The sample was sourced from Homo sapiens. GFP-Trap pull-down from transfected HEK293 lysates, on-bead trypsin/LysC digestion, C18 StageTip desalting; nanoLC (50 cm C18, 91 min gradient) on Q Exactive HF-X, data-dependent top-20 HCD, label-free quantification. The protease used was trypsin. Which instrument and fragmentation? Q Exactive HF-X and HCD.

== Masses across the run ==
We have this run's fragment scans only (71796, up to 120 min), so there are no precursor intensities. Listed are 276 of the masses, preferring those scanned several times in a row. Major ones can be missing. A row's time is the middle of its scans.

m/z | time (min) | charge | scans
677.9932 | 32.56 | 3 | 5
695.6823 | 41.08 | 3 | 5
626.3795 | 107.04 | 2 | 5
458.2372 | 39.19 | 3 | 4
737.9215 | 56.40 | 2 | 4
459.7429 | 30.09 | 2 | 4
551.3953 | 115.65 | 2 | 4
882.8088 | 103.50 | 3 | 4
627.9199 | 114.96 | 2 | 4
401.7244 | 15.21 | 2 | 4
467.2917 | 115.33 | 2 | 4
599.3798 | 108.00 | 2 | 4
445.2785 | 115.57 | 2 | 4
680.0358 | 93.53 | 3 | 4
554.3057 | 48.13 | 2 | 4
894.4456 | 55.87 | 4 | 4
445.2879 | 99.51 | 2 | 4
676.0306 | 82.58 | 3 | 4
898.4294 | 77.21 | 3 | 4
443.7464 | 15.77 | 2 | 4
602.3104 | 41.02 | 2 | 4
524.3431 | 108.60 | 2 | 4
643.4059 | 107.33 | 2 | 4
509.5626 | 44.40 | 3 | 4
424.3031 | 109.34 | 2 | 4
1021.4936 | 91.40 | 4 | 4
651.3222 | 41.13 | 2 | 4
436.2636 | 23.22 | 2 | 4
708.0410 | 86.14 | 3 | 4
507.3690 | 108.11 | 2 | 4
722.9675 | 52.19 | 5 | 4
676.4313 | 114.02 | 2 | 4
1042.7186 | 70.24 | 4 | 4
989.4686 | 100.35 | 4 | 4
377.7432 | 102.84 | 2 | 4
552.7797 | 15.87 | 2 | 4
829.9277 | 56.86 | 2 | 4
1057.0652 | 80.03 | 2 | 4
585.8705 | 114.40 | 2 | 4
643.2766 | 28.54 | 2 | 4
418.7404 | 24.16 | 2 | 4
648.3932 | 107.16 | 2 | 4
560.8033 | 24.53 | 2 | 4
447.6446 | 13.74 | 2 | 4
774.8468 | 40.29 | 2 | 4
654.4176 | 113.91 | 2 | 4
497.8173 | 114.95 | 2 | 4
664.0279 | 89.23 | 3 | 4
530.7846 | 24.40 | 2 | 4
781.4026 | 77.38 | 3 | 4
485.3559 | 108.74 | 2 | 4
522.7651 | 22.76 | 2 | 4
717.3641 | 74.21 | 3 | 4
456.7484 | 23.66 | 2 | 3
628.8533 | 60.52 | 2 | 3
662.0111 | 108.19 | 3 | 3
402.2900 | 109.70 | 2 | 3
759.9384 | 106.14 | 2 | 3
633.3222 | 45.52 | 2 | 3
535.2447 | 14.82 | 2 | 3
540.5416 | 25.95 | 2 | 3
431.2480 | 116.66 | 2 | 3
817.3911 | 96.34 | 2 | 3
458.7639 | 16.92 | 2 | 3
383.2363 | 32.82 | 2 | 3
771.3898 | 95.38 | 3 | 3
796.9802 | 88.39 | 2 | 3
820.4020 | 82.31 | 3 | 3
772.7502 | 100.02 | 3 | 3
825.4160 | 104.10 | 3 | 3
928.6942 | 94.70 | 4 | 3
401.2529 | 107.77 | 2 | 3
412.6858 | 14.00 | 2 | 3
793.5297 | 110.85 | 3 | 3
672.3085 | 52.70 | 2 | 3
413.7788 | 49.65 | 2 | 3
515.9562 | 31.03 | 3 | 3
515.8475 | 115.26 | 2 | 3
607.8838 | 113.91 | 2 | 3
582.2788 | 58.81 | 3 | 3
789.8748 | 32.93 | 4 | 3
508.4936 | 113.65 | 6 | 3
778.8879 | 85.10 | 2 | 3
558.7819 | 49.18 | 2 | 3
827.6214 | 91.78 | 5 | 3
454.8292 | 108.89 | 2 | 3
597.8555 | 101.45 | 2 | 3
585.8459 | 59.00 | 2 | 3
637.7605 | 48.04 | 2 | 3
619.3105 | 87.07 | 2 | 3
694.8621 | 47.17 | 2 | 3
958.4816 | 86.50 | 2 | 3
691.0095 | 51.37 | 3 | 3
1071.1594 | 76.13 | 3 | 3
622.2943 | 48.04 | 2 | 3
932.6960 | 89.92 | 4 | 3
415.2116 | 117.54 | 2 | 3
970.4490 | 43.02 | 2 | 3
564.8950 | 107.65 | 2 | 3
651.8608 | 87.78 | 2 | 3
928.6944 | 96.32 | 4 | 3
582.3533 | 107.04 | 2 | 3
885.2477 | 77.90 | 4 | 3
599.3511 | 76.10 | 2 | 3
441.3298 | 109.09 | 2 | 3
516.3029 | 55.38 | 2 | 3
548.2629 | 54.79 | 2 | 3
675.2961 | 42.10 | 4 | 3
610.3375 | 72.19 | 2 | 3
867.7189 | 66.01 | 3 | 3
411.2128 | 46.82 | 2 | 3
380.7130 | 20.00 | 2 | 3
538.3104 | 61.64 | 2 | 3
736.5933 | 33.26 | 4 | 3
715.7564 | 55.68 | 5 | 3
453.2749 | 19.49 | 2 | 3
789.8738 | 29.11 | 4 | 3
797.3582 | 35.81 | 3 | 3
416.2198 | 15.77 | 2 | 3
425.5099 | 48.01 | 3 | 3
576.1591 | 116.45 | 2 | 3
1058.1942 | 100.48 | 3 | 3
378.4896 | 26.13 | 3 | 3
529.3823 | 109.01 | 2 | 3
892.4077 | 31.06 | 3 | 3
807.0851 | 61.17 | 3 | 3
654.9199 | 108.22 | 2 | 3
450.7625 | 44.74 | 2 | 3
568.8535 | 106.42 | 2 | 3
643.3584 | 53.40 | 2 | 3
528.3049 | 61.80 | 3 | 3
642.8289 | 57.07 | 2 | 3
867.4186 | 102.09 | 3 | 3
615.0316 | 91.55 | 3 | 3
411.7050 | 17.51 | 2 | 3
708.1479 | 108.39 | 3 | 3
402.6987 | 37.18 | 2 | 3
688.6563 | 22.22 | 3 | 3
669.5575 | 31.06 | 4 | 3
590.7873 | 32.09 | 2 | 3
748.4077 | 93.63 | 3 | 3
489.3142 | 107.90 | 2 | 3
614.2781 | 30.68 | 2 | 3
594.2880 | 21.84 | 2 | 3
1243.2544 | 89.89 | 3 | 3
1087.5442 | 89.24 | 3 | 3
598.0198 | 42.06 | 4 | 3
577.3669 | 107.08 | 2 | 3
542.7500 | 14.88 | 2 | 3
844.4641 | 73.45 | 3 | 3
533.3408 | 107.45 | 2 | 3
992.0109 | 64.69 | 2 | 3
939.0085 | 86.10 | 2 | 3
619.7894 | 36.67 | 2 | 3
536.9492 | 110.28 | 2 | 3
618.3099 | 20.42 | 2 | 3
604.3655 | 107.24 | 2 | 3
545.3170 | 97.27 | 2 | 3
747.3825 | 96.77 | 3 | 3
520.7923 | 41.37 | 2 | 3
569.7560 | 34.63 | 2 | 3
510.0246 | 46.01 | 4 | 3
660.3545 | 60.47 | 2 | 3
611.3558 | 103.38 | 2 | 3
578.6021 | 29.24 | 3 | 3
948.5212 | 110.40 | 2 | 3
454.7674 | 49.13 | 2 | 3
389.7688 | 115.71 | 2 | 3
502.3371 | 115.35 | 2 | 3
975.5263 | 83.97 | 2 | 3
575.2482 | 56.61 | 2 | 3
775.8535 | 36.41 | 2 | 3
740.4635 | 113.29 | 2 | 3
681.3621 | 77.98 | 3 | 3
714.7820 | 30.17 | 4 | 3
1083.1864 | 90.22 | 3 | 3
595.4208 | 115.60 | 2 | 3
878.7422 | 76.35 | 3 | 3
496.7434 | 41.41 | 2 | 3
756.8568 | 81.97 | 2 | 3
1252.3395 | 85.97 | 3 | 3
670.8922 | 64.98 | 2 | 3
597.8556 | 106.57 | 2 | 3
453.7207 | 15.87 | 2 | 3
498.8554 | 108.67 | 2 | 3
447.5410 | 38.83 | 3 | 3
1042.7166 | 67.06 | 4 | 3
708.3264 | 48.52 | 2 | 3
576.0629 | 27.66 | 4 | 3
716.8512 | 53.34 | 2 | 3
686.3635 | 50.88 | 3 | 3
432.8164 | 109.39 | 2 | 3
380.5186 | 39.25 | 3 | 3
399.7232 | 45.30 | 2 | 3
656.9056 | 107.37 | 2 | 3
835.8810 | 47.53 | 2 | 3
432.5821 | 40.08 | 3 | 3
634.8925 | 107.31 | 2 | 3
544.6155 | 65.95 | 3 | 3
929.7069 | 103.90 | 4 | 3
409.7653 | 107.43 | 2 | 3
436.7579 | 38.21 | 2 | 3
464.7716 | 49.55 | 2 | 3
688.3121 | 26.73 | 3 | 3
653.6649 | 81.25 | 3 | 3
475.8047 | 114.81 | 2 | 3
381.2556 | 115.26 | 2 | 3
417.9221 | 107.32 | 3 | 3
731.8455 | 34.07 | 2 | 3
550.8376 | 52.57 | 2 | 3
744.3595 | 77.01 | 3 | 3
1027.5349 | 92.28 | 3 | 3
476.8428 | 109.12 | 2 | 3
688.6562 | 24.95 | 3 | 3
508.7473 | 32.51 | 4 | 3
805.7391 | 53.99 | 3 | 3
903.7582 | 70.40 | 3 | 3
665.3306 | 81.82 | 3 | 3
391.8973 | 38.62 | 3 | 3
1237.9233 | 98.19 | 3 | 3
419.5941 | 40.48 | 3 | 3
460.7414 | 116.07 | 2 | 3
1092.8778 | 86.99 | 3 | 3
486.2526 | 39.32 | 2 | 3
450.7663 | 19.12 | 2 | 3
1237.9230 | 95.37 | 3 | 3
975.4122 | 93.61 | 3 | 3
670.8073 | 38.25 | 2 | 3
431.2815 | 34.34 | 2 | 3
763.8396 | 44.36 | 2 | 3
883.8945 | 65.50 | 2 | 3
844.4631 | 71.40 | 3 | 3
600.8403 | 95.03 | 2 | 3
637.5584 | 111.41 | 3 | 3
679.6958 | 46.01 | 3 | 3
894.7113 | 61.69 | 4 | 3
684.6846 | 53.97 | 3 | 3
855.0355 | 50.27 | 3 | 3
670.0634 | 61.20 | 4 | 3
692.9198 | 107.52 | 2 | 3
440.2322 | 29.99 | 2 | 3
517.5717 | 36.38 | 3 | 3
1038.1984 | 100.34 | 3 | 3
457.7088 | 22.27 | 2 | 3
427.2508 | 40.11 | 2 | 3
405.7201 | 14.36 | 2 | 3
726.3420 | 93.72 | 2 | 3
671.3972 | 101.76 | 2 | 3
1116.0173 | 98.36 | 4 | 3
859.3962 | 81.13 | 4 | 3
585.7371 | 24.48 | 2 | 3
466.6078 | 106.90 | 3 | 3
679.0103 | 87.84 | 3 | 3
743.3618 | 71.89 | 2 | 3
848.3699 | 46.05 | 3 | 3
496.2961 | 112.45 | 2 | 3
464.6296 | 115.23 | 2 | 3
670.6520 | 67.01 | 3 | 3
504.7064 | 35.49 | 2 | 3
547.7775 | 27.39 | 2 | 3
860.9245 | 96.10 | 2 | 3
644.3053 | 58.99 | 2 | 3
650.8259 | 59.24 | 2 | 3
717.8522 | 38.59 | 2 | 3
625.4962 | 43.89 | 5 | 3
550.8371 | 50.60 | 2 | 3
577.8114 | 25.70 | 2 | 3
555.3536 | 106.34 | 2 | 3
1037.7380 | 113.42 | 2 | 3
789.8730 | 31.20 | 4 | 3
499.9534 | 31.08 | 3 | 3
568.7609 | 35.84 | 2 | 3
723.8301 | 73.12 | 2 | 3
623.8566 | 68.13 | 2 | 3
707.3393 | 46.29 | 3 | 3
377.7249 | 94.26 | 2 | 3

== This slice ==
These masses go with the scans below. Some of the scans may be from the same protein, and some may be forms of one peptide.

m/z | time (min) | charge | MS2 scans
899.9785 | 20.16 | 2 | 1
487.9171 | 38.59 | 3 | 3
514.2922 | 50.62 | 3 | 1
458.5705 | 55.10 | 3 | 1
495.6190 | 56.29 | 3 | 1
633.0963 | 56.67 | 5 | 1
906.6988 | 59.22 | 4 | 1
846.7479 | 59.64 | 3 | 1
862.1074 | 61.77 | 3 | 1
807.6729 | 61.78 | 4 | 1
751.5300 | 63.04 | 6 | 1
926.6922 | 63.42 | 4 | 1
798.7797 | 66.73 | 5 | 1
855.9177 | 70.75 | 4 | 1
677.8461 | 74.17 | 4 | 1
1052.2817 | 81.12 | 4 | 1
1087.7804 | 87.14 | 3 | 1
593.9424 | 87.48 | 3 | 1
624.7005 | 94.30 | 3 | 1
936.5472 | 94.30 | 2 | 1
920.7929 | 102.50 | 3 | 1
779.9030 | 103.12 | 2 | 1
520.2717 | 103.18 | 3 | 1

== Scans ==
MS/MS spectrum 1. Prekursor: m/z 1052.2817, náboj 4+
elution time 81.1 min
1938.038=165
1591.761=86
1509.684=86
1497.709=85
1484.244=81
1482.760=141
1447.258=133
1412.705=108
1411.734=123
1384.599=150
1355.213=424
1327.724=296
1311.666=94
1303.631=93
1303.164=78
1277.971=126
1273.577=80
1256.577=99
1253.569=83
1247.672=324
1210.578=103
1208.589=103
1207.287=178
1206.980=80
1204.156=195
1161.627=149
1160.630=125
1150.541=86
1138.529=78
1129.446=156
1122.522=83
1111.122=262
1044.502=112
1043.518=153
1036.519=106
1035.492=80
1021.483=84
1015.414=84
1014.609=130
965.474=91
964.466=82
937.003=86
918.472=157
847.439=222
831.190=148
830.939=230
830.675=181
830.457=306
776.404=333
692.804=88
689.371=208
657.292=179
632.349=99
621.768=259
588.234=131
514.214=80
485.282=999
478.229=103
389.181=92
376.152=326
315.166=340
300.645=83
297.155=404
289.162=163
First choice: VM[+15.9949]EPDPNSENIAAISQSSVGSDLFVFKPSEPRPLYIQK, 0.90
From: WD repeat-containing protein 75 (WDR75, Q8IWA0)
Assignments:
m/z 1014.609: y8
m/z 1327.724: y11
m/z 1111.122: y19++
m/z 1160.630: y20++
m/z 1204.156: y21++
m/z 1247.672: y22++
m/z 1355.213: y24++
m/z 1411.734: y25++
m/z 1447.258: y26++
m/z 1206.980: y33+++
m/z 376.152: b3
m/z 588.234: b5
m/z 1015.414: b9
m/z 1129.446: b10
m/z 1384.599: b13
m/z 1497.709: b14
m/z 1303.164: y23-NH3++

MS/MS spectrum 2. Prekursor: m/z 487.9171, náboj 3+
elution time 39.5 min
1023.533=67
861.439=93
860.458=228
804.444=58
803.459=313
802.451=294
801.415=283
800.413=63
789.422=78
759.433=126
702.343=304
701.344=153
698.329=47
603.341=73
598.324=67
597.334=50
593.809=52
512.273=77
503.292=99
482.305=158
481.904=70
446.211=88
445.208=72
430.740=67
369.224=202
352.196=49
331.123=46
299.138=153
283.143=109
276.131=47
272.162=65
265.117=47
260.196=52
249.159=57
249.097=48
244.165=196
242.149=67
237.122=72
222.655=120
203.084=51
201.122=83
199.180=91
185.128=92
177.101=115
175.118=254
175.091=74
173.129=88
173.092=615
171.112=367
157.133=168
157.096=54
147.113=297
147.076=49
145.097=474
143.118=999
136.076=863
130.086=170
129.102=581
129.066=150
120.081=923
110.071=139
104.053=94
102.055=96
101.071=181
First choice: AGFYYTGVNDKVK, 0.99
From: Baculoviral IAP repeat-containing protein 2 (BIRC2, Q13490) (or a close relative)
Assignments:
m/z 147.113: y1
m/z 603.341: y5
m/z 759.433: y7
m/z 430.740: y8++
m/z 1023.533: y9
m/z 512.273: y9++
m/z 593.809: y10++
m/z 129.066: b2
m/z 276.131: b3
m/z 129.102: y1-H2O
m/z 130.086: y1-NH3
m/z 101.071: a2
m/z 481.904: parent-H2O+++
m/z 120.081: immonium F
m/z 136.076: immonium Y

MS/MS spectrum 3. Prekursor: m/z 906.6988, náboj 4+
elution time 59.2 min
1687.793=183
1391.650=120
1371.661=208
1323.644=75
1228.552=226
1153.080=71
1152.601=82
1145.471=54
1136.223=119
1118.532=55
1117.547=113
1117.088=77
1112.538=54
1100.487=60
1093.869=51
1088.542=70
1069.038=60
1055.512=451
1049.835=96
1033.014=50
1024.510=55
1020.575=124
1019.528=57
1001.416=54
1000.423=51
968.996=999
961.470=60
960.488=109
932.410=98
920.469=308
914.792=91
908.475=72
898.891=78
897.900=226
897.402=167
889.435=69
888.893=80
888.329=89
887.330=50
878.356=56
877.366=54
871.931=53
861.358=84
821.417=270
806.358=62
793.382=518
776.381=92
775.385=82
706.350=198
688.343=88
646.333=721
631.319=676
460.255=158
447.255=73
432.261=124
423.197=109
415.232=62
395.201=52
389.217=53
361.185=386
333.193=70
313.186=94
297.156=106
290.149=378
First choice: AFAAVPTSHPPEDAPAQPPTPGPAASPEQLSFRER, 0.90
From: Protein scribble homolog (SCRIB, Q14160)
Assignments:
m/z 821.417: y15++
m/z 871.931: y16++
m/z 920.469: y17++
m/z 968.996: y18++
m/z 646.333: y18+++
m/z 1033.014: y19++
m/z 1117.088: y21++
m/z 1152.601: y22++
m/z 1371.661: y26++
m/z 914.792: y26+++
m/z 960.488: y27+++
m/z 1055.512: y30+++
m/z 1088.542: y31+++
m/z 290.149: b3
m/z 361.185: b4
m/z 460.255: b5
m/z 1391.650: b14
m/z 1687.793: b17
m/z 1069.038: b22++
m/z 1117.547: b23++
m/z 1153.080: b24++
m/z 1024.510: y19-NH3++
m/z 333.193: a4
m/z 432.261: a5
m/z 297.156: PAQ internal
m/z 389.217: FAAV internal
m/z 423.197: PTSH internal

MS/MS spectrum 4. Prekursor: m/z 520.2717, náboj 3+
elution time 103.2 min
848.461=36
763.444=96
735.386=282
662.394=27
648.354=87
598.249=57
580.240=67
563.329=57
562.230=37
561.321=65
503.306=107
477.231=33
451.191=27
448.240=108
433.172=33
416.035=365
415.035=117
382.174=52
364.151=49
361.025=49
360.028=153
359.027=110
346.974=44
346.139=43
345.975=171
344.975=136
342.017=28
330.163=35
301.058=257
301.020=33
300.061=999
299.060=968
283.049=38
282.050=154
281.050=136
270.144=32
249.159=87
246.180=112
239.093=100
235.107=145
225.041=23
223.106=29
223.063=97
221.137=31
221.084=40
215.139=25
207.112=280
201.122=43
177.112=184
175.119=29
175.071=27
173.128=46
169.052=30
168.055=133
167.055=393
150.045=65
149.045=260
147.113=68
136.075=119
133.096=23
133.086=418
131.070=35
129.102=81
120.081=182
First choice: SFFSEIISSISDVK, 0.99
From: Serine/threonine-protein phosphatase 2A 55 kDa regulatory subunit B alpha isoform (PPP2R2A, P63151) (or a close relative)
Assignments:
m/z 147.113: y1
m/z 246.180: y2
m/z 448.240: y4
m/z 561.321: y5
m/z 648.354: y6
m/z 735.386: y7
m/z 848.461: y8
m/z 235.107: b2
m/z 382.174: b3
m/z 598.249: b5
m/z 129.102: y1-H2O
m/z 451.191: b4-H2O
m/z 580.240: b5-H2O
m/z 207.112: a2
m/z 120.081: immonium F

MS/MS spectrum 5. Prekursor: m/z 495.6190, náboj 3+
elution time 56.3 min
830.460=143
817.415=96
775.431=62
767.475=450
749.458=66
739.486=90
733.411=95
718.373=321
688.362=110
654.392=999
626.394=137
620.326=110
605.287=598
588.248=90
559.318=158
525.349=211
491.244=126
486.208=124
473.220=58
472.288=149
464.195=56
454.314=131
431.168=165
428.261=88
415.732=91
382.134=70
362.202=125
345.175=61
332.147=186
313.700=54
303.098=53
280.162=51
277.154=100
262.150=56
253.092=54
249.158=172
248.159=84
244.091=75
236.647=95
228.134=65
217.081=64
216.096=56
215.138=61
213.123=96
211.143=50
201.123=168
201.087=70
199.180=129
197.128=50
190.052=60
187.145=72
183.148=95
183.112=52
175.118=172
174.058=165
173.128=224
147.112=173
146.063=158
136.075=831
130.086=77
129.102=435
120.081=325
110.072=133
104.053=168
First choice: EALALRLDLVESR, 0.60; or EALALRLLDVESR, 0.25
Two adjacent residues could be the other way round.
From: Homeobox protein unc-4 homolog (UNCX, A6NJT0), if the peptide is right
Assignments for the first candidate:
m/z 175.118: y1
m/z 262.150: y2
m/z 718.373: y6
m/z 201.087: b2
m/z 654.392: b6
m/z 767.475: b7
m/z 749.458: b7-H2O
m/z 626.394: a6
m/z 739.486: a7
m/z 454.314: LALR internal

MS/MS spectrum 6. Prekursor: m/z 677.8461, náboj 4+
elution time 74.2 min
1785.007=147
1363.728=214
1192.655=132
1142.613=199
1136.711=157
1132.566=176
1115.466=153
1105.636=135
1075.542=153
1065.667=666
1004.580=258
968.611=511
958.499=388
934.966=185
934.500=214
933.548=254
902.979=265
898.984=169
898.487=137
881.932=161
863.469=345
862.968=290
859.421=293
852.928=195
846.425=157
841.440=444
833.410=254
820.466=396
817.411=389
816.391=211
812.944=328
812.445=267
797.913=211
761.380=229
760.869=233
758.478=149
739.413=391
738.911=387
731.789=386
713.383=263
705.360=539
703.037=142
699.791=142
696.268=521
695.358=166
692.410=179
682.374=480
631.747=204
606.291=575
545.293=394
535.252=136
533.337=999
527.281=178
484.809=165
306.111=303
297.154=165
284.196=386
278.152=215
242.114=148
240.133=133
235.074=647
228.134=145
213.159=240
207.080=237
First choice: KDLSTPAQYALMEKDALQVAQEMK, 0.99
From: Ras-related protein Rab-34 (RAB34, Q9BZG1)
Assignments:
m/z 278.152: y2
m/z 535.252: y4
m/z 606.291: y5
m/z 705.360: y6
m/z 833.410: y7
m/z 1132.566: y10
m/z 695.358: y12++
m/z 760.869: y13++
m/z 817.411: y14++
m/z 852.928: y15++
m/z 545.293: b5
m/z 713.383: b7
m/z 841.440: b8
m/z 1075.542: b10
m/z 846.425: b15++
m/z 881.932: b16++
m/z 816.391: y7-NH3
m/z 527.281: b5-H2O
m/z 297.154: PAQ internal

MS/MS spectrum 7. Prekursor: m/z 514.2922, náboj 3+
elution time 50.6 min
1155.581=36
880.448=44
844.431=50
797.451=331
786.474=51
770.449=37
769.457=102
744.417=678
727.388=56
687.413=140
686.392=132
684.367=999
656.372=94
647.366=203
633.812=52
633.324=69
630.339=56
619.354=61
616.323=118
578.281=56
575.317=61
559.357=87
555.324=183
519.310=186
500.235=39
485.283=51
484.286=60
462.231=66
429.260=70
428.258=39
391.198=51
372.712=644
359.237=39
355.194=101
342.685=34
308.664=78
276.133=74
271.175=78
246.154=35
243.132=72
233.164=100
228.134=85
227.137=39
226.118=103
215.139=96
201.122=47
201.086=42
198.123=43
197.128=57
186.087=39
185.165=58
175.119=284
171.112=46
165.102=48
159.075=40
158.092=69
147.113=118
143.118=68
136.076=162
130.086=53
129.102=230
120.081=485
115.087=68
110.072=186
First choice: DRVLAELPQCLRK, 0.99
From: Ras-related protein Rab-34 (RAB34, Q9BZG1)
Assignments:
m/z 147.113: y1
m/z 519.310: y4
m/z 647.366: y5
m/z 744.417: y6
m/z 372.712: y6++
m/z 484.286: b4
m/z 555.324: b5
m/z 684.367: b6
m/z 342.685: b6++
m/z 797.451: b7
m/z 129.102: y1-H2O
m/z 130.086: y1-NH3
m/z 630.339: y5-NH3
m/z 727.388: y6-NH3
m/z 656.372: a6
m/z 769.457: a7
m/z 198.123: PQ-CO internal
m/z 201.086: AE internal
m/z 215.139: EL-CO internal
m/z 226.118: PQ internal
m/z 243.132: EL internal

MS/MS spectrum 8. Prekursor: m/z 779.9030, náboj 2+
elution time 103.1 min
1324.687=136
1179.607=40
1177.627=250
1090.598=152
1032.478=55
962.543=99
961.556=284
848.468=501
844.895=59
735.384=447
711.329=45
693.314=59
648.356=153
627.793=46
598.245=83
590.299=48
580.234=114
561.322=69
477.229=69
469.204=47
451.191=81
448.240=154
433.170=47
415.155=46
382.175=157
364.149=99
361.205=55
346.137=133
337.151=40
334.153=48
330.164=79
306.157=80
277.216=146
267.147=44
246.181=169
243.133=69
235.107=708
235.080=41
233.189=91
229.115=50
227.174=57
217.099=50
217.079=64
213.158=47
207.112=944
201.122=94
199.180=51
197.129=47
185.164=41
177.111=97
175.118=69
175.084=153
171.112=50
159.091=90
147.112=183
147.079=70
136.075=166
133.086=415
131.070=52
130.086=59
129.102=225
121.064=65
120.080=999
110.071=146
Same neutral mass as scan 4, at another charge and at about the same time. Recurring here: scan 4's b5, y1, y2, y4, y5, y6, y7 and y8.
First choice: SFFSEIISSISDVK, 0.99
From: Serine/threonine-protein phosphatase 2A 55 kDa regulatory subunit B alpha isoform (PPP2R2A, P63151) (or a close relative)
Assignments:
m/z 147.112: y1
m/z 246.181: y2
m/z 361.205: y3
m/z 448.240: y4
m/z 561.322: y5
m/z 648.356: y6
m/z 735.384: y7
m/z 848.468: y8
m/z 961.556: y9
m/z 1090.598: y10
m/z 1177.627: y11
m/z 1324.687: y12
m/z 235.107: b2
m/z 382.175: b3
m/z 469.204: b4
m/z 598.245: b5
m/z 711.329: b6
m/z 129.102: y1-H2O
m/z 130.086: y1-NH3
m/z 217.099: b2-H2O
m/z 451.191: b4-H2O
m/z 580.234: b5-H2O
m/z 693.314: b6-H2O
m/z 207.112: a2
m/z 199.180: II-CO internal
m/z 201.122: IS internal
m/z 217.079: SE internal
m/z 227.174: II internal
m/z 243.133: EI internal
m/z 330.164: SEI internal
m/z 346.137: FSE-H2O internal
m/z 364.149: FSE internal
m/z 477.229: FSEI internal
m/z 120.080: immonium F

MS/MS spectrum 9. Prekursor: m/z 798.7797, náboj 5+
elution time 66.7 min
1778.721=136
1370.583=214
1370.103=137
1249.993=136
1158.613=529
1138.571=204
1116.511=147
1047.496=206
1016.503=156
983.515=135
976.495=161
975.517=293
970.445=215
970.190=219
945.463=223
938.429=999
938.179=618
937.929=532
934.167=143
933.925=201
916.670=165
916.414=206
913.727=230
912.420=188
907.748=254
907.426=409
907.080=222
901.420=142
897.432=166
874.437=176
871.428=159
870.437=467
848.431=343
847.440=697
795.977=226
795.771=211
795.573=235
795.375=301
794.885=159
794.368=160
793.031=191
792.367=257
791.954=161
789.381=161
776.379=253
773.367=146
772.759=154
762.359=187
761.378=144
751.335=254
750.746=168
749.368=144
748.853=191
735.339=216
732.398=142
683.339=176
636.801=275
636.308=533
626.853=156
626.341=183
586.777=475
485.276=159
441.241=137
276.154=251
First choice: IQSHSRGEYNVYSTFQSHEPEFDYLKSLEIEEK, 0.60
From: Serine/threonine-protein phosphatase 2A 55 kDa regulatory subunit B alpha isoform (PPP2R2A, P63151), if the peptide is right
Assignments:
m/z 276.154: y2
m/z 847.440: y7
m/z 975.517: y8
m/z 626.341: y10++
m/z 870.437: y14++
m/z 907.080: y22+++
m/z 586.777: b10++
m/z 636.308: b11++
m/z 1370.103: b23++
m/z 913.727: b23+++
m/z 749.368: b7-NH3
m/z 795.375: parent-NH3^5
m/z 795.573: parent-NH3^5 isotope
m/z 795.771: parent-NH3^5 2nd isotope
m/z 795.977: parent-NH3^5 3rd isotope

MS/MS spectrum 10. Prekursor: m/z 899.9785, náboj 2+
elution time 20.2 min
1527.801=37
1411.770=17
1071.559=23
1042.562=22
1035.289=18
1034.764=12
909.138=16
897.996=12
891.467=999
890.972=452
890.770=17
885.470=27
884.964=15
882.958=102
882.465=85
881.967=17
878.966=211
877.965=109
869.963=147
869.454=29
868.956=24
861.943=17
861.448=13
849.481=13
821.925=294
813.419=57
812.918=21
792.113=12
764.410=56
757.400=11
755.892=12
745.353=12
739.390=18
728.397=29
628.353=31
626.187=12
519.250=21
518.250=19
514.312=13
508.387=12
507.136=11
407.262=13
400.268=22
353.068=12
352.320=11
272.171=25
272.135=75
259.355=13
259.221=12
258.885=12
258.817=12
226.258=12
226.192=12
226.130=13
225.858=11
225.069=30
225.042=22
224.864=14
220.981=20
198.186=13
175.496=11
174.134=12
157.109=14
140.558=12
First choice: RDITLEASRENNKPR, 0.99
From: Serine/threonine-protein phosphatase 2A 55 kDa regulatory subunit B alpha isoform (PPP2R2A, P63151)
Assignments:
m/z 272.171: y2
m/z 400.268: y3
m/z 514.312: y4
m/z 628.353: y5
m/z 757.400: y6
m/z 1071.559: y9
m/z 821.925: y14++
m/z 272.135: b2
m/z 728.397: b6
m/z 1042.562: b9
m/z 1527.801: b13
m/z 764.410: b13++
m/z 812.918: b14++
m/z 157.109: y1-H2O
m/z 739.390: y6-H2O
m/z 813.419: y14-NH3++
m/z 869.454: b8-NH3
m/z 755.892: b13-NH3++
m/z 890.972: parent-H2O++
m/z 891.467: parent-NH3++

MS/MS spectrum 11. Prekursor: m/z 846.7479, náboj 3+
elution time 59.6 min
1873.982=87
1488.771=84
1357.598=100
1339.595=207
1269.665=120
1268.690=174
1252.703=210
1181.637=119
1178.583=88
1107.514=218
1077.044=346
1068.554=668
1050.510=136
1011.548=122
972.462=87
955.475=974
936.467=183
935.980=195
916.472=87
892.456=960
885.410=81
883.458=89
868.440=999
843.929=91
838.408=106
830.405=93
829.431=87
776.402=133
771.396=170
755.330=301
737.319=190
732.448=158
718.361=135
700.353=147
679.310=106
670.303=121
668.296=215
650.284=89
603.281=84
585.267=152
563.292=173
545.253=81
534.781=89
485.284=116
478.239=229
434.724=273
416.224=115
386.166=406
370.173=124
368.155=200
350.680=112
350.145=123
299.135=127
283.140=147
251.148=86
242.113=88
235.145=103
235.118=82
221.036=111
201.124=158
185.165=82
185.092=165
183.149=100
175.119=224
First choice: SPGGSPGQSPPTGYSILSPAHFSGPR, 0.98
From: Headcase protein homolog (HECA, Q9UBI9)
Assignments:
m/z 175.119: y1
m/z 416.224: y4
m/z 563.292: y5
m/z 700.353: y6
m/z 350.680: y6++
m/z 771.396: y7
m/z 868.440: y8
m/z 434.724: y8++
m/z 955.475: y9
m/z 478.239: y9++
m/z 1068.554: y10
m/z 534.781: y10++
m/z 1181.637: y11
m/z 1488.771: y14
m/z 843.929: y16++
m/z 892.456: y17++
m/z 935.980: y18++
m/z 1077.044: y21++
m/z 185.092: b2
m/z 242.113: b3
m/z 299.135: b4
m/z 386.166: b5
m/z 668.296: b8
m/z 755.330: b9
m/z 1107.514: b13
m/z 1357.598: b15
m/z 883.458: y17-H2O++
m/z 368.155: b5-H2O
m/z 650.284: b8-H2O
m/z 737.319: b9-H2O
m/z 1339.595: b15-H2O
m/z 201.124: SI internal
m/z 283.140: PGQ internal
m/z 370.173: SPGQ internal
m/z 603.281: PPTGYS internal

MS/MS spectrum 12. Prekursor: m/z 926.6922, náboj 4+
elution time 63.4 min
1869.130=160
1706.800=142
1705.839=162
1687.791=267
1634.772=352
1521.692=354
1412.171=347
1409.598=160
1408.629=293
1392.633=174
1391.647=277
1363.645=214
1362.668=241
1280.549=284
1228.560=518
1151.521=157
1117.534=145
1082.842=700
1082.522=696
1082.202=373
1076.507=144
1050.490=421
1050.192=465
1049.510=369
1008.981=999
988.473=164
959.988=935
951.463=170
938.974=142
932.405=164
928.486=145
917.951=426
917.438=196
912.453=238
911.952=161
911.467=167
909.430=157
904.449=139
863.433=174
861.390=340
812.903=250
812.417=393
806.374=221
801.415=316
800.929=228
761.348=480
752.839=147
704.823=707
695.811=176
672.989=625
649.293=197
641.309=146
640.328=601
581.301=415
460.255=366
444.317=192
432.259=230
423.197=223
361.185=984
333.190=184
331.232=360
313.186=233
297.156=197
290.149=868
First choice: no confident match

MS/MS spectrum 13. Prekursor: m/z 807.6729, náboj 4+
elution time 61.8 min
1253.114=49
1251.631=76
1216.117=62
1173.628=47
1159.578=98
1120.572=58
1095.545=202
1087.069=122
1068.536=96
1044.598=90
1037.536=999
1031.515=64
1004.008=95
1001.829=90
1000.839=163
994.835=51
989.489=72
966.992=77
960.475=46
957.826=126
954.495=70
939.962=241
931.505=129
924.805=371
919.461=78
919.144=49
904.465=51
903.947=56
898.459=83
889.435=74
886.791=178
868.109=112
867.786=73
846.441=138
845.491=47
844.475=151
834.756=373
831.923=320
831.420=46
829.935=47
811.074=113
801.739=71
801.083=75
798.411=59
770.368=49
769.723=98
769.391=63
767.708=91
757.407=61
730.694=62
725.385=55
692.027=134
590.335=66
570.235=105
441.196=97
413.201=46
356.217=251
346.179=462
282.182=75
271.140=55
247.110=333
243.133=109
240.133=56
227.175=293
First choice: LLEVNGVALQGAEHHEAVEALRGAGTAVQMR picked at isotope +1, 0.65; or LLEVN[+0.9840]GVALQGAEHHEAVEALRGAGTAVQMR, 0.25
The extra dalton could be deamidation or an isotope peak.
From: Protein scribble homolog (SCRIB, Q14160)
Assignments for the first candidate:
m/z 829.935: y16++
m/z 898.459: y17++
m/z 966.992: y18++
m/z 1031.515: y19++
m/z 1095.545: y21++
m/z 730.694: y21+++
m/z 1159.578: y22++
m/z 1216.117: y23++
m/z 811.074: y23+++
m/z 1251.631: y24++
m/z 834.756: y24+++
m/z 867.786: y25+++
m/z 886.791: y26+++
m/z 924.805: y27+++
m/z 957.826: y28+++
m/z 1000.839: y29+++
m/z 227.175: b2
m/z 356.217: b3
m/z 271.140: VNG internal

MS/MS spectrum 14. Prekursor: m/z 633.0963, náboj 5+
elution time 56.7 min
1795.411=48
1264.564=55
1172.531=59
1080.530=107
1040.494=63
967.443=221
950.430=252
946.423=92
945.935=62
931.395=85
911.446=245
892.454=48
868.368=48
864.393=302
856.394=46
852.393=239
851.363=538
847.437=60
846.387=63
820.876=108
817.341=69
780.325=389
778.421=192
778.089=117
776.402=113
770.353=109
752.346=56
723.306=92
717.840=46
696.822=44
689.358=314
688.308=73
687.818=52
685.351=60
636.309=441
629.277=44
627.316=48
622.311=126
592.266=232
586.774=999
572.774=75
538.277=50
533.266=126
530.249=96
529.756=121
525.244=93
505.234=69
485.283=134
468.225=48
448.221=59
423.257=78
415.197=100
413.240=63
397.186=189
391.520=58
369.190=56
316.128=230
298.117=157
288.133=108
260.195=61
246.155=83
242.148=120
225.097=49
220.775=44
First choice: IQSHSRGEYNVYSTFQSHEPEFDYLK, 0.99
From: Serine/threonine-protein phosphatase 2A 55 kDa regulatory subunit B alpha isoform (PPP2R2A, P63151)
Assignments:
m/z 260.195: y2
m/z 423.257: y3
m/z 538.277: y4
m/z 685.351: y5
m/z 911.446: y7
m/z 1040.494: y8
m/z 1264.564: y10
m/z 696.822: y11++
m/z 770.353: y12++
m/z 820.876: y13++
m/z 864.393: y14++
m/z 945.935: y15++
m/z 242.148: b2
m/z 448.221: b8++
m/z 529.756: b9++
m/z 1172.531: b10
m/z 586.774: b10++
m/z 391.520: b10+++
m/z 636.309: b11++
m/z 717.840: b12++
m/z 687.818: y11-H2O++
m/z 688.308: y11-NH3++
m/z 752.346: b13-H2O++
m/z 468.225: SHSR internal

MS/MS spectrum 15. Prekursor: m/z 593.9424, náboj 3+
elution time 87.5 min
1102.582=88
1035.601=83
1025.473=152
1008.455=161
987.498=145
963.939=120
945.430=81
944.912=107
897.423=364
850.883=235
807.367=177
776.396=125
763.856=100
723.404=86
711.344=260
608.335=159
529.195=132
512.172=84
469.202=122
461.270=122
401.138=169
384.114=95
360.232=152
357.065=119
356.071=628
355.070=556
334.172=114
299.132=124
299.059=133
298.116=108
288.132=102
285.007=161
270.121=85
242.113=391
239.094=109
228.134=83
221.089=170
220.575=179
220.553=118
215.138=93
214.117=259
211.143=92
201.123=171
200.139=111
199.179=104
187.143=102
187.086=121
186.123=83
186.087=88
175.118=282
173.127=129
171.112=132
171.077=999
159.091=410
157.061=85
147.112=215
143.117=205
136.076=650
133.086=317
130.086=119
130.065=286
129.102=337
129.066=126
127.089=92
First choice: [+42.0106]-AGAGGGNDIQWCFSQVK, 0.99
From: Serine/threonine-protein phosphatase 2A 55 kDa regulatory subunit B alpha isoform (PPP2R2A, P63151)
Assignments:
m/z 147.112: y1
m/z 461.270: y4
m/z 608.335: y5
m/z 711.344: y6
m/z 897.423: y7
m/z 1025.473: y8
m/z 171.077: b2
m/z 242.113: b3
m/z 299.132: b4
m/z 129.102: y1-H2O
m/z 130.086: y1-NH3
m/z 1008.455: y8-NH3
m/z 214.117: a3
m/z 186.087: GAG internal
m/z 159.091: immonium W

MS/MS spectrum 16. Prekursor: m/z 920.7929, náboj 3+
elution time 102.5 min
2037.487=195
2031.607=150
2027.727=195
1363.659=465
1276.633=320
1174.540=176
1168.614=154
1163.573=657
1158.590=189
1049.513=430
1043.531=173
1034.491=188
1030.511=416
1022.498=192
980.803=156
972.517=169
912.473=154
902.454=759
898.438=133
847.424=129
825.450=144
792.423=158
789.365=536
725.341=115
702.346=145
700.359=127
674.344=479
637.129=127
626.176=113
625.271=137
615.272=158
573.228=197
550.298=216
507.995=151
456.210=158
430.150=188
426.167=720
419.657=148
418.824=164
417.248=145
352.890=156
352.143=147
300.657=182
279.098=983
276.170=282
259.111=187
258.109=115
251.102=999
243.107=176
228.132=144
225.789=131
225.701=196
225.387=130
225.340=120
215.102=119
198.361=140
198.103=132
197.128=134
First choice: DYFFKPPINQFSLNFLDQELER, 0.99
From: Adenylate cyclase type 9 (ADCY9, O60503)
Assignments:
m/z 417.248: y3
m/z 674.344: y5
m/z 789.365: y6
m/z 902.454: y7
m/z 1049.513: y8
m/z 1163.573: y9
m/z 1276.633: y10
m/z 1363.659: y11
m/z 1030.511: y17++
m/z 279.098: b2
m/z 426.167: b3
m/z 573.228: b4
m/z 847.424: b14-H2O++
m/z 251.102: a2
m/z 228.132: IN internal
m/z 243.107: NQ internal
m/z 258.109: QE internal
m/z 276.170: FK internal
m/z 550.298: PPINQ internal

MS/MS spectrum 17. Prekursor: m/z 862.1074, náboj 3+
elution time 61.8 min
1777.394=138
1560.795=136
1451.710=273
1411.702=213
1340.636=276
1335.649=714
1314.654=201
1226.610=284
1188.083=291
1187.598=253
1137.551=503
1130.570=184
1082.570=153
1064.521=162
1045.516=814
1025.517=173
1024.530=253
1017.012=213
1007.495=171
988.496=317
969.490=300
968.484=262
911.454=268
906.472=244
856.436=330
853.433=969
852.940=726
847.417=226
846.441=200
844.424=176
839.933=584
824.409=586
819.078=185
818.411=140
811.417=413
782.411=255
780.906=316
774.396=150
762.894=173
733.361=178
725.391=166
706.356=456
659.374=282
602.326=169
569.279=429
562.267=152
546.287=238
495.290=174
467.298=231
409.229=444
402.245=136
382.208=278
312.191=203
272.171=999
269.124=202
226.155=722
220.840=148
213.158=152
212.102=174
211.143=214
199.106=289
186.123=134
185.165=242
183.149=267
First choice: LPNGLGGPNGFPKPTPEEGPPELNR, 0.99
From: Probable E3 ubiquitin-protein ligase IRF2BPL (IRF2BPL, Q9H1B7)
Assignments:
m/z 402.245: y3
m/z 725.391: y6
m/z 782.411: y7
m/z 911.454: y8
m/z 1137.551: y10
m/z 569.279: y10++
m/z 1335.649: y12
m/z 1560.795: y14
m/z 780.906: y14++
m/z 988.496: y18++
m/z 1017.012: y19++
m/z 1045.516: y20++
m/z 1130.570: y22++
m/z 1187.598: y23++
m/z 824.409: y24+++
m/z 211.143: b2
m/z 382.208: b4
m/z 495.290: b5
m/z 1007.495: b11-NH3
m/z 183.149: a2
m/z 467.298: a5
m/z 856.436: parent-NH3+++
m/z 212.102: GGP internal
m/z 269.124: PNG internal

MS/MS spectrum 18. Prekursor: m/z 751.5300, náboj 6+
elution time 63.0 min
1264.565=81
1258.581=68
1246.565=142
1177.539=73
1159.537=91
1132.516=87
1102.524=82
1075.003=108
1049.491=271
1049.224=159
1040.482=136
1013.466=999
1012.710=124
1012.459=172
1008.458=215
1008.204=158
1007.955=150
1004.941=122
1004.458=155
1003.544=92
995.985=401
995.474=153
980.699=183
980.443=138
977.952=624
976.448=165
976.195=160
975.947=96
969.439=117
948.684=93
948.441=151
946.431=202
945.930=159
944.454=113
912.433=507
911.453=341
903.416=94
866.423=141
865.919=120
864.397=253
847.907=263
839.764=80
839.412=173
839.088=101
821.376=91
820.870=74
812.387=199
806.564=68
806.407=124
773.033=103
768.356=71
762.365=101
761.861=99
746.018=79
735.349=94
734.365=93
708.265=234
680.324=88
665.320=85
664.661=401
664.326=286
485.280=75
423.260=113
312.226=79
Compared with scan 14, the neutral mass is about 1342.69 Da heavier. Shared peaks include scan 14's y3, y7, y8, y10, y13++, y14++ and y15++. Moved by the same mass, divided by the ion's charge: that scan's b10+++ to 839.088 (b21+++ here).
First choice: VVIFQQEQENKIQSHSRGEYNVYSTFQSHEPEFDYLK, 0.90
From: Serine/threonine-protein phosphatase 2A 55 kDa regulatory subunit B alpha isoform (PPP2R2A, P63151)
Assignments:
m/z 423.260: y3
m/z 911.453: y7
m/z 1040.482: y8
m/z 1177.539: y9
m/z 1264.565: y10
m/z 820.870: y13++
m/z 864.397: y14++
m/z 945.930: y15++
m/z 995.474: y16++
m/z 312.226: b3
m/z 839.088: b21+++
m/z 1159.537: y9-H2O
m/z 1246.565: y10-H2O
m/z 761.861: y12-NH3++
m/z 762.365: y12-NH3++ isotope
m/z 821.376: y13++ isotope
m/z 946.431: y15++ isotope

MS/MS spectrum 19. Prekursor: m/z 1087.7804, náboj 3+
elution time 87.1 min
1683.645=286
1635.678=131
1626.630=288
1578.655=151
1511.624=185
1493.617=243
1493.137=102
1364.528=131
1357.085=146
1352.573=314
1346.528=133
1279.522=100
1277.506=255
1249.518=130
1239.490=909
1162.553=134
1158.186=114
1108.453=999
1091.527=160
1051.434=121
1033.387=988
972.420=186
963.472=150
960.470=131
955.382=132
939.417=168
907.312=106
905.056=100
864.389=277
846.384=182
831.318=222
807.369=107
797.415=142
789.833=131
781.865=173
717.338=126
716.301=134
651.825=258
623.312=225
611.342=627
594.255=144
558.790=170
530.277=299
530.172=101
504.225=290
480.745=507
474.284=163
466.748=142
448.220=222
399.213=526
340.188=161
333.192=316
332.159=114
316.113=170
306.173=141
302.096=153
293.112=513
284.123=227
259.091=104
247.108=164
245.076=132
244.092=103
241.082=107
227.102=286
First choice: MRSEPDDSDPFSFDGPEIM[+15.9949]GCT[-18.0106]GCQIDWK, 0.25; or MRSEPDDSDPFSFDGPEIMGCT[-18.0106]GCQIDW[+15.9949]K, 0.10
These differ only in where the modification sits.
From: Nucleosome assembly protein 1-like 1 (NAP1L1, P55209), if the peptide is right
Assignments for the first candidate:
m/z 333.192: y2
m/z 448.220: y3
m/z 1239.490: y11
m/z 1352.573: y12
m/z 1578.655: y14
m/z 789.833: y14++
m/z 1635.678: y15
m/z 504.225: b4
m/z 716.301: b6
m/z 831.318: b7
m/z 1033.387: b9
m/z 1277.506: b11
m/z 1364.528: b12
m/z 1511.624: b13
m/z 1626.630: b14
m/z 1683.645: b15
m/z 955.382: b17++
m/z 1346.528: b12-H2O
m/z 1493.617: b13-H2O
m/z 284.123: GPE internal
m/z 332.159: PFS internal
m/z 340.188: PEI internal
m/z 530.172: PDDSD internal
m/z 594.255: PFSFD internal

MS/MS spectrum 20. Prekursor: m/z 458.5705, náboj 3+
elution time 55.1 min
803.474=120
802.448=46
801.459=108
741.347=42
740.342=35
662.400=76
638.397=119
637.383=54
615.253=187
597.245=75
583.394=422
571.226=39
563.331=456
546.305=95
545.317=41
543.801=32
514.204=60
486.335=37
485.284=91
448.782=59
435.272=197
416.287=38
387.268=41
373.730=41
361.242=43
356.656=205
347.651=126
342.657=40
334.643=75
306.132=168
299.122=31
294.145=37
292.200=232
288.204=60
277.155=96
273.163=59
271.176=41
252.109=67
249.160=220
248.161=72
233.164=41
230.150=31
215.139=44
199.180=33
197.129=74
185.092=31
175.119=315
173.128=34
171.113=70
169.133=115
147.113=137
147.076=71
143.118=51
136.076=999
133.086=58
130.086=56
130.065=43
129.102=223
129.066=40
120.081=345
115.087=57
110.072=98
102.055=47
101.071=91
First choice: GGHFDTPVQFLR, 0.99
From: Headcase protein homolog (HECA, Q9UBI9)
Assignments:
m/z 175.119: y1
m/z 288.204: y2
m/z 435.272: y3
m/z 563.331: y4
m/z 662.400: y5
m/z 252.109: b3
m/z 514.204: b5
m/z 615.253: b6
m/z 356.656: b7++
m/z 271.176: y2-NH3
m/z 545.317: y4-H2O
m/z 546.305: y4-NH3
m/z 597.245: b6-H2O
m/z 299.122: b6-H2O++
m/z 347.651: b7-H2O++
m/z 101.071: immonium Q
m/z 110.072: immonium H
m/z 120.081: immonium F

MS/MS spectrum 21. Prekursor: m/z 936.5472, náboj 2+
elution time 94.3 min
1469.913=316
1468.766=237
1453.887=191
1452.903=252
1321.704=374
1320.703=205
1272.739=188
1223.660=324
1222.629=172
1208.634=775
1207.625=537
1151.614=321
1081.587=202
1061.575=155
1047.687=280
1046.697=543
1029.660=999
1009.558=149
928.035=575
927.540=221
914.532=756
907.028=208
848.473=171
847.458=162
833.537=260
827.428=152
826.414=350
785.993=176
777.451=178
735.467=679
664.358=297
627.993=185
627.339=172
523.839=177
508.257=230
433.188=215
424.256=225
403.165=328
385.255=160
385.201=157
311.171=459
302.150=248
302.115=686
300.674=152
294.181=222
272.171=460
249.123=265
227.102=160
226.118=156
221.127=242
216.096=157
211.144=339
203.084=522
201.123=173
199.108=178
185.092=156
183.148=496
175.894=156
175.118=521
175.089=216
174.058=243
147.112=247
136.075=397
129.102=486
First choice: [+42.0106]-MQTPVNIPVPVLRLPR, 0.90
From: Gem-associated protein 7 (GEMIN7, Q9H840)
Assignments:
m/z 175.118: y1
m/z 272.171: y2
m/z 385.255: y3
m/z 1046.697: y9
m/z 523.839: y9++
m/z 1469.913: y13
m/z 735.467: y13++
m/z 785.993: y14++
m/z 174.058: b1
m/z 302.115: b2
m/z 403.165: b3
m/z 826.414: b7
m/z 833.537: y7-NH3
m/z 1029.660: y9-NH3
m/z 1452.903: y13-NH3
m/z 927.540: parent-H2O++
m/z 928.035: parent-NH3++
m/z 294.181: PVP internal
m/z 311.171: PVN internal
m/z 424.256: PVNI internal

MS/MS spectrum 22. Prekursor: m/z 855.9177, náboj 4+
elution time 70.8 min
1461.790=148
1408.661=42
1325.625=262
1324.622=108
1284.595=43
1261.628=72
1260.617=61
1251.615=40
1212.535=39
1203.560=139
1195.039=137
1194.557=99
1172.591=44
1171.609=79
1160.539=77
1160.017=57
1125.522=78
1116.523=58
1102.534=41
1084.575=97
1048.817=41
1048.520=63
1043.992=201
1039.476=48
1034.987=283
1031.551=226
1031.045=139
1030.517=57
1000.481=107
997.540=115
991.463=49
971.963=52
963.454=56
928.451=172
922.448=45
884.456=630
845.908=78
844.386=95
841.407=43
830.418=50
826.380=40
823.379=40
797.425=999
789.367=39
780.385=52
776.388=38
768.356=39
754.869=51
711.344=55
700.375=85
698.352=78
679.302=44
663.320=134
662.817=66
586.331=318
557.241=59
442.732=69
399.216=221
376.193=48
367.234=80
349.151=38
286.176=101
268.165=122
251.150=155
First choice: NSFAHSLSPTLEHSSLFSGSYSSLSPNPLNSR, 0.99
From: Baculoviral IAP repeat-containing protein 2 (BIRC2, Q13490)
Assignments:
m/z 376.193: y3
m/z 586.331: y5
m/z 700.375: y6
m/z 797.425: y7
m/z 399.216: y7++
m/z 884.456: y8
m/z 442.732: y8++
m/z 997.540: y9
m/z 1084.575: y10
m/z 1171.609: y11
m/z 349.151: b3
m/z 557.241: b5
m/z 844.386: b8
m/z 711.344: b13++
m/z 928.451: b17++
m/z 971.963: b18++
m/z 1000.481: b19++
m/z 1043.992: b20++
m/z 1125.522: b21++
m/z 826.380: b8-H2O
m/z 789.367: b15-H2O++
m/z 845.908: b16-H2O++
m/z 963.454: b18-NH3++
m/z 991.463: b19-H2O++
m/z 1034.987: b20-H2O++
m/z 1116.523: b21-H2O++
m/z 1160.539: b22-NH3++
m/z 1203.560: b23-H2O++

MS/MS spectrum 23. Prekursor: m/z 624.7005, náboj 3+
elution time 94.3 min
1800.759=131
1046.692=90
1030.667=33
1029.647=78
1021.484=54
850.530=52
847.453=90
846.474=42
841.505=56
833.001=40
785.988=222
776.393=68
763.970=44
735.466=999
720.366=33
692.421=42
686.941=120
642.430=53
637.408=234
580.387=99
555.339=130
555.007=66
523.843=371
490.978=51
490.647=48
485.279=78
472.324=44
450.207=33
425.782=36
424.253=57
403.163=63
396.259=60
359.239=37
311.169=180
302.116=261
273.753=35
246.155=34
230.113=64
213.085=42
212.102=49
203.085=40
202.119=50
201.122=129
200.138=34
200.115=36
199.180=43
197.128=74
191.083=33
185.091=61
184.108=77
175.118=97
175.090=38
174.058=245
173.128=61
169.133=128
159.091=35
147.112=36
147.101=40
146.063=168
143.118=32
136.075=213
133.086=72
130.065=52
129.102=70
The same neutral mass as scan 21, in a different charge state and at about the same time. Recurring here: that scan's b1, b2, b3, y1, y9++, y13++ and y14++.
First choice: [+42.0106]-MQTPVNIPVPVLRLPR, 0.99
From: Gem-associated protein 7 (GEMIN7, Q9H840)
Assignments:
m/z 175.118: y1
m/z 425.782: y7++
m/z 523.843: y9++
m/z 580.387: y10++
m/z 637.408: y11++
m/z 686.941: y12++
m/z 735.466: y13++
m/z 490.647: y13+++
m/z 785.988: y14++
m/z 174.058: b1
m/z 302.116: b2
m/z 403.163: b3
m/z 1029.647: y9-NH3
m/z 841.505: y15-NH3++
m/z 146.063: a1
m/z 169.133: PV-CO internal
m/z 197.128: PV internal
m/z 202.119: QT-CO internal
m/z 212.102: QT-H2O internal
m/z 230.113: QT internal
m/z 311.169: PVN internal
m/z 424.253: PVNI internal
m/z 490.978: y13+++ isotope

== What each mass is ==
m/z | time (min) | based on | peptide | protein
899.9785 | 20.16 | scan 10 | RDITLEASRENNKPR | PPP2R2A
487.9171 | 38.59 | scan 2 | AGFYYTGVNDKVK | BIRC2 (or a close relative)
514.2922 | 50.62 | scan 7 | DRVLAELPQCLRK | RAB34
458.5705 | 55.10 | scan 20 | GGHFDTPVQFLR | HECA
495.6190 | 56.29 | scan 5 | EALALRLDLVESR (uncertain) | UNCX, if the peptide is right
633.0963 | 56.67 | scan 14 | IQSHSRGEYNVYSTFQSHEPEFDYLK | PPP2R2A
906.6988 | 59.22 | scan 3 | AFAAVPTSHPPEDAPAQPPTPGPAASPEQLSFRER | SCRIB
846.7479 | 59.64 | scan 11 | SPGGSPGQSPPTGYSILSPAHFSGPR | HECA
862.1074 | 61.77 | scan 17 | LPNGLGGPNGFPKPTPEEGPPELNR | IRF2BPL
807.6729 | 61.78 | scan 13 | LLEVNGVALQGAEHHEAVEALRGAGTAVQMR picked at isotope +1 (uncertain) | SCRIB
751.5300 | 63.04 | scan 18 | VVIFQQEQENKIQSHSRGEYNVYSTFQSHEPEFDYLK | PPP2R2A
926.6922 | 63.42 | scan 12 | unknown | -
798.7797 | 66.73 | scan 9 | IQSHSRGEYNVYSTFQSHEPEFDYLKSLEIEEK (uncertain) | PPP2R2A, if the peptide is right
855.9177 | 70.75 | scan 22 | NSFAHSLSPTLEHSSLFSGSYSSLSPNPLNSR | BIRC2
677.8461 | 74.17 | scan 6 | KDLSTPAQYALMEKDALQVAQEMK | RAB34
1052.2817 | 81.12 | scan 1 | VM[+15.9949]EPDPNSENIAAISQSSVGSDLFVFKPSEPRPLYIQK | WDR75
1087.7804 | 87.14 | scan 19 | MRSEPDDSDPFSFDGPEIM[+15.9949]GCT[-18.0106]GCQIDWK (only a guess) | NAP1L1, if the peptide is right
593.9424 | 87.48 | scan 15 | [+42.0106]-AGAGGGNDIQWCFSQVK | PPP2R2A
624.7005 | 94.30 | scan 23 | [+42.0106]-MQTPVNIPVPVLRLPR | GEMIN7
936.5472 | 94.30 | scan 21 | [+42.0106]-MQTPVNIPVPVLRLPR | GEMIN7
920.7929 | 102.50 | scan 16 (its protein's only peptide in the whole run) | DYFFKPPINQFSLNFLDQELER | ADCY9 (rests on one peptide)
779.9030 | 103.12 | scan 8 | SFFSEIISSISDVK | PPP2R2A (or a close relative)
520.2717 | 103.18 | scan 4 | SFFSEIISSISDVK | PPP2R2A (or a close relative)

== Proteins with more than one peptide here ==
- Scans 2 and 22: 2 peptides of Baculoviral IAP repeat-containing protein 2 (BIRC2, Q13490). These scans cover residues 70-82 and 133-164 of its 618 residues. 1 of the peptides could also come from a close relative.
- Scans 3 and 13: 2 peptides of Protein scribble homolog (SCRIB, Q14160). These scans cover residues 780-810 and 1323-1357 of its 1655 residues.
- Scans 4, 8, 10, 14, 15 and 18: 5 peptides of Serine/threonine-protein phosphatase 2A 55 kDa regulatory subunit B alpha isoform (PPP2R2A, P63151). These scans cover residues 2-18, 52-88, 279-292 and 375-389 of its 447 residues. 1 of the peptides could also come from a close relative. Scan 9 may belong here too.
- Scans 6 and 7: 2 peptides of Ras-related protein Rab-34 (RAB34, Q9BZG1). These scans cover residues 10-22 and 168-191 of its 259 residues.
- Scans 11 and 20: 2 peptides of Headcase protein homolog (HECA, Q9UBI9). These scans cover residues 264-289 and 334-345 of its 543 residues.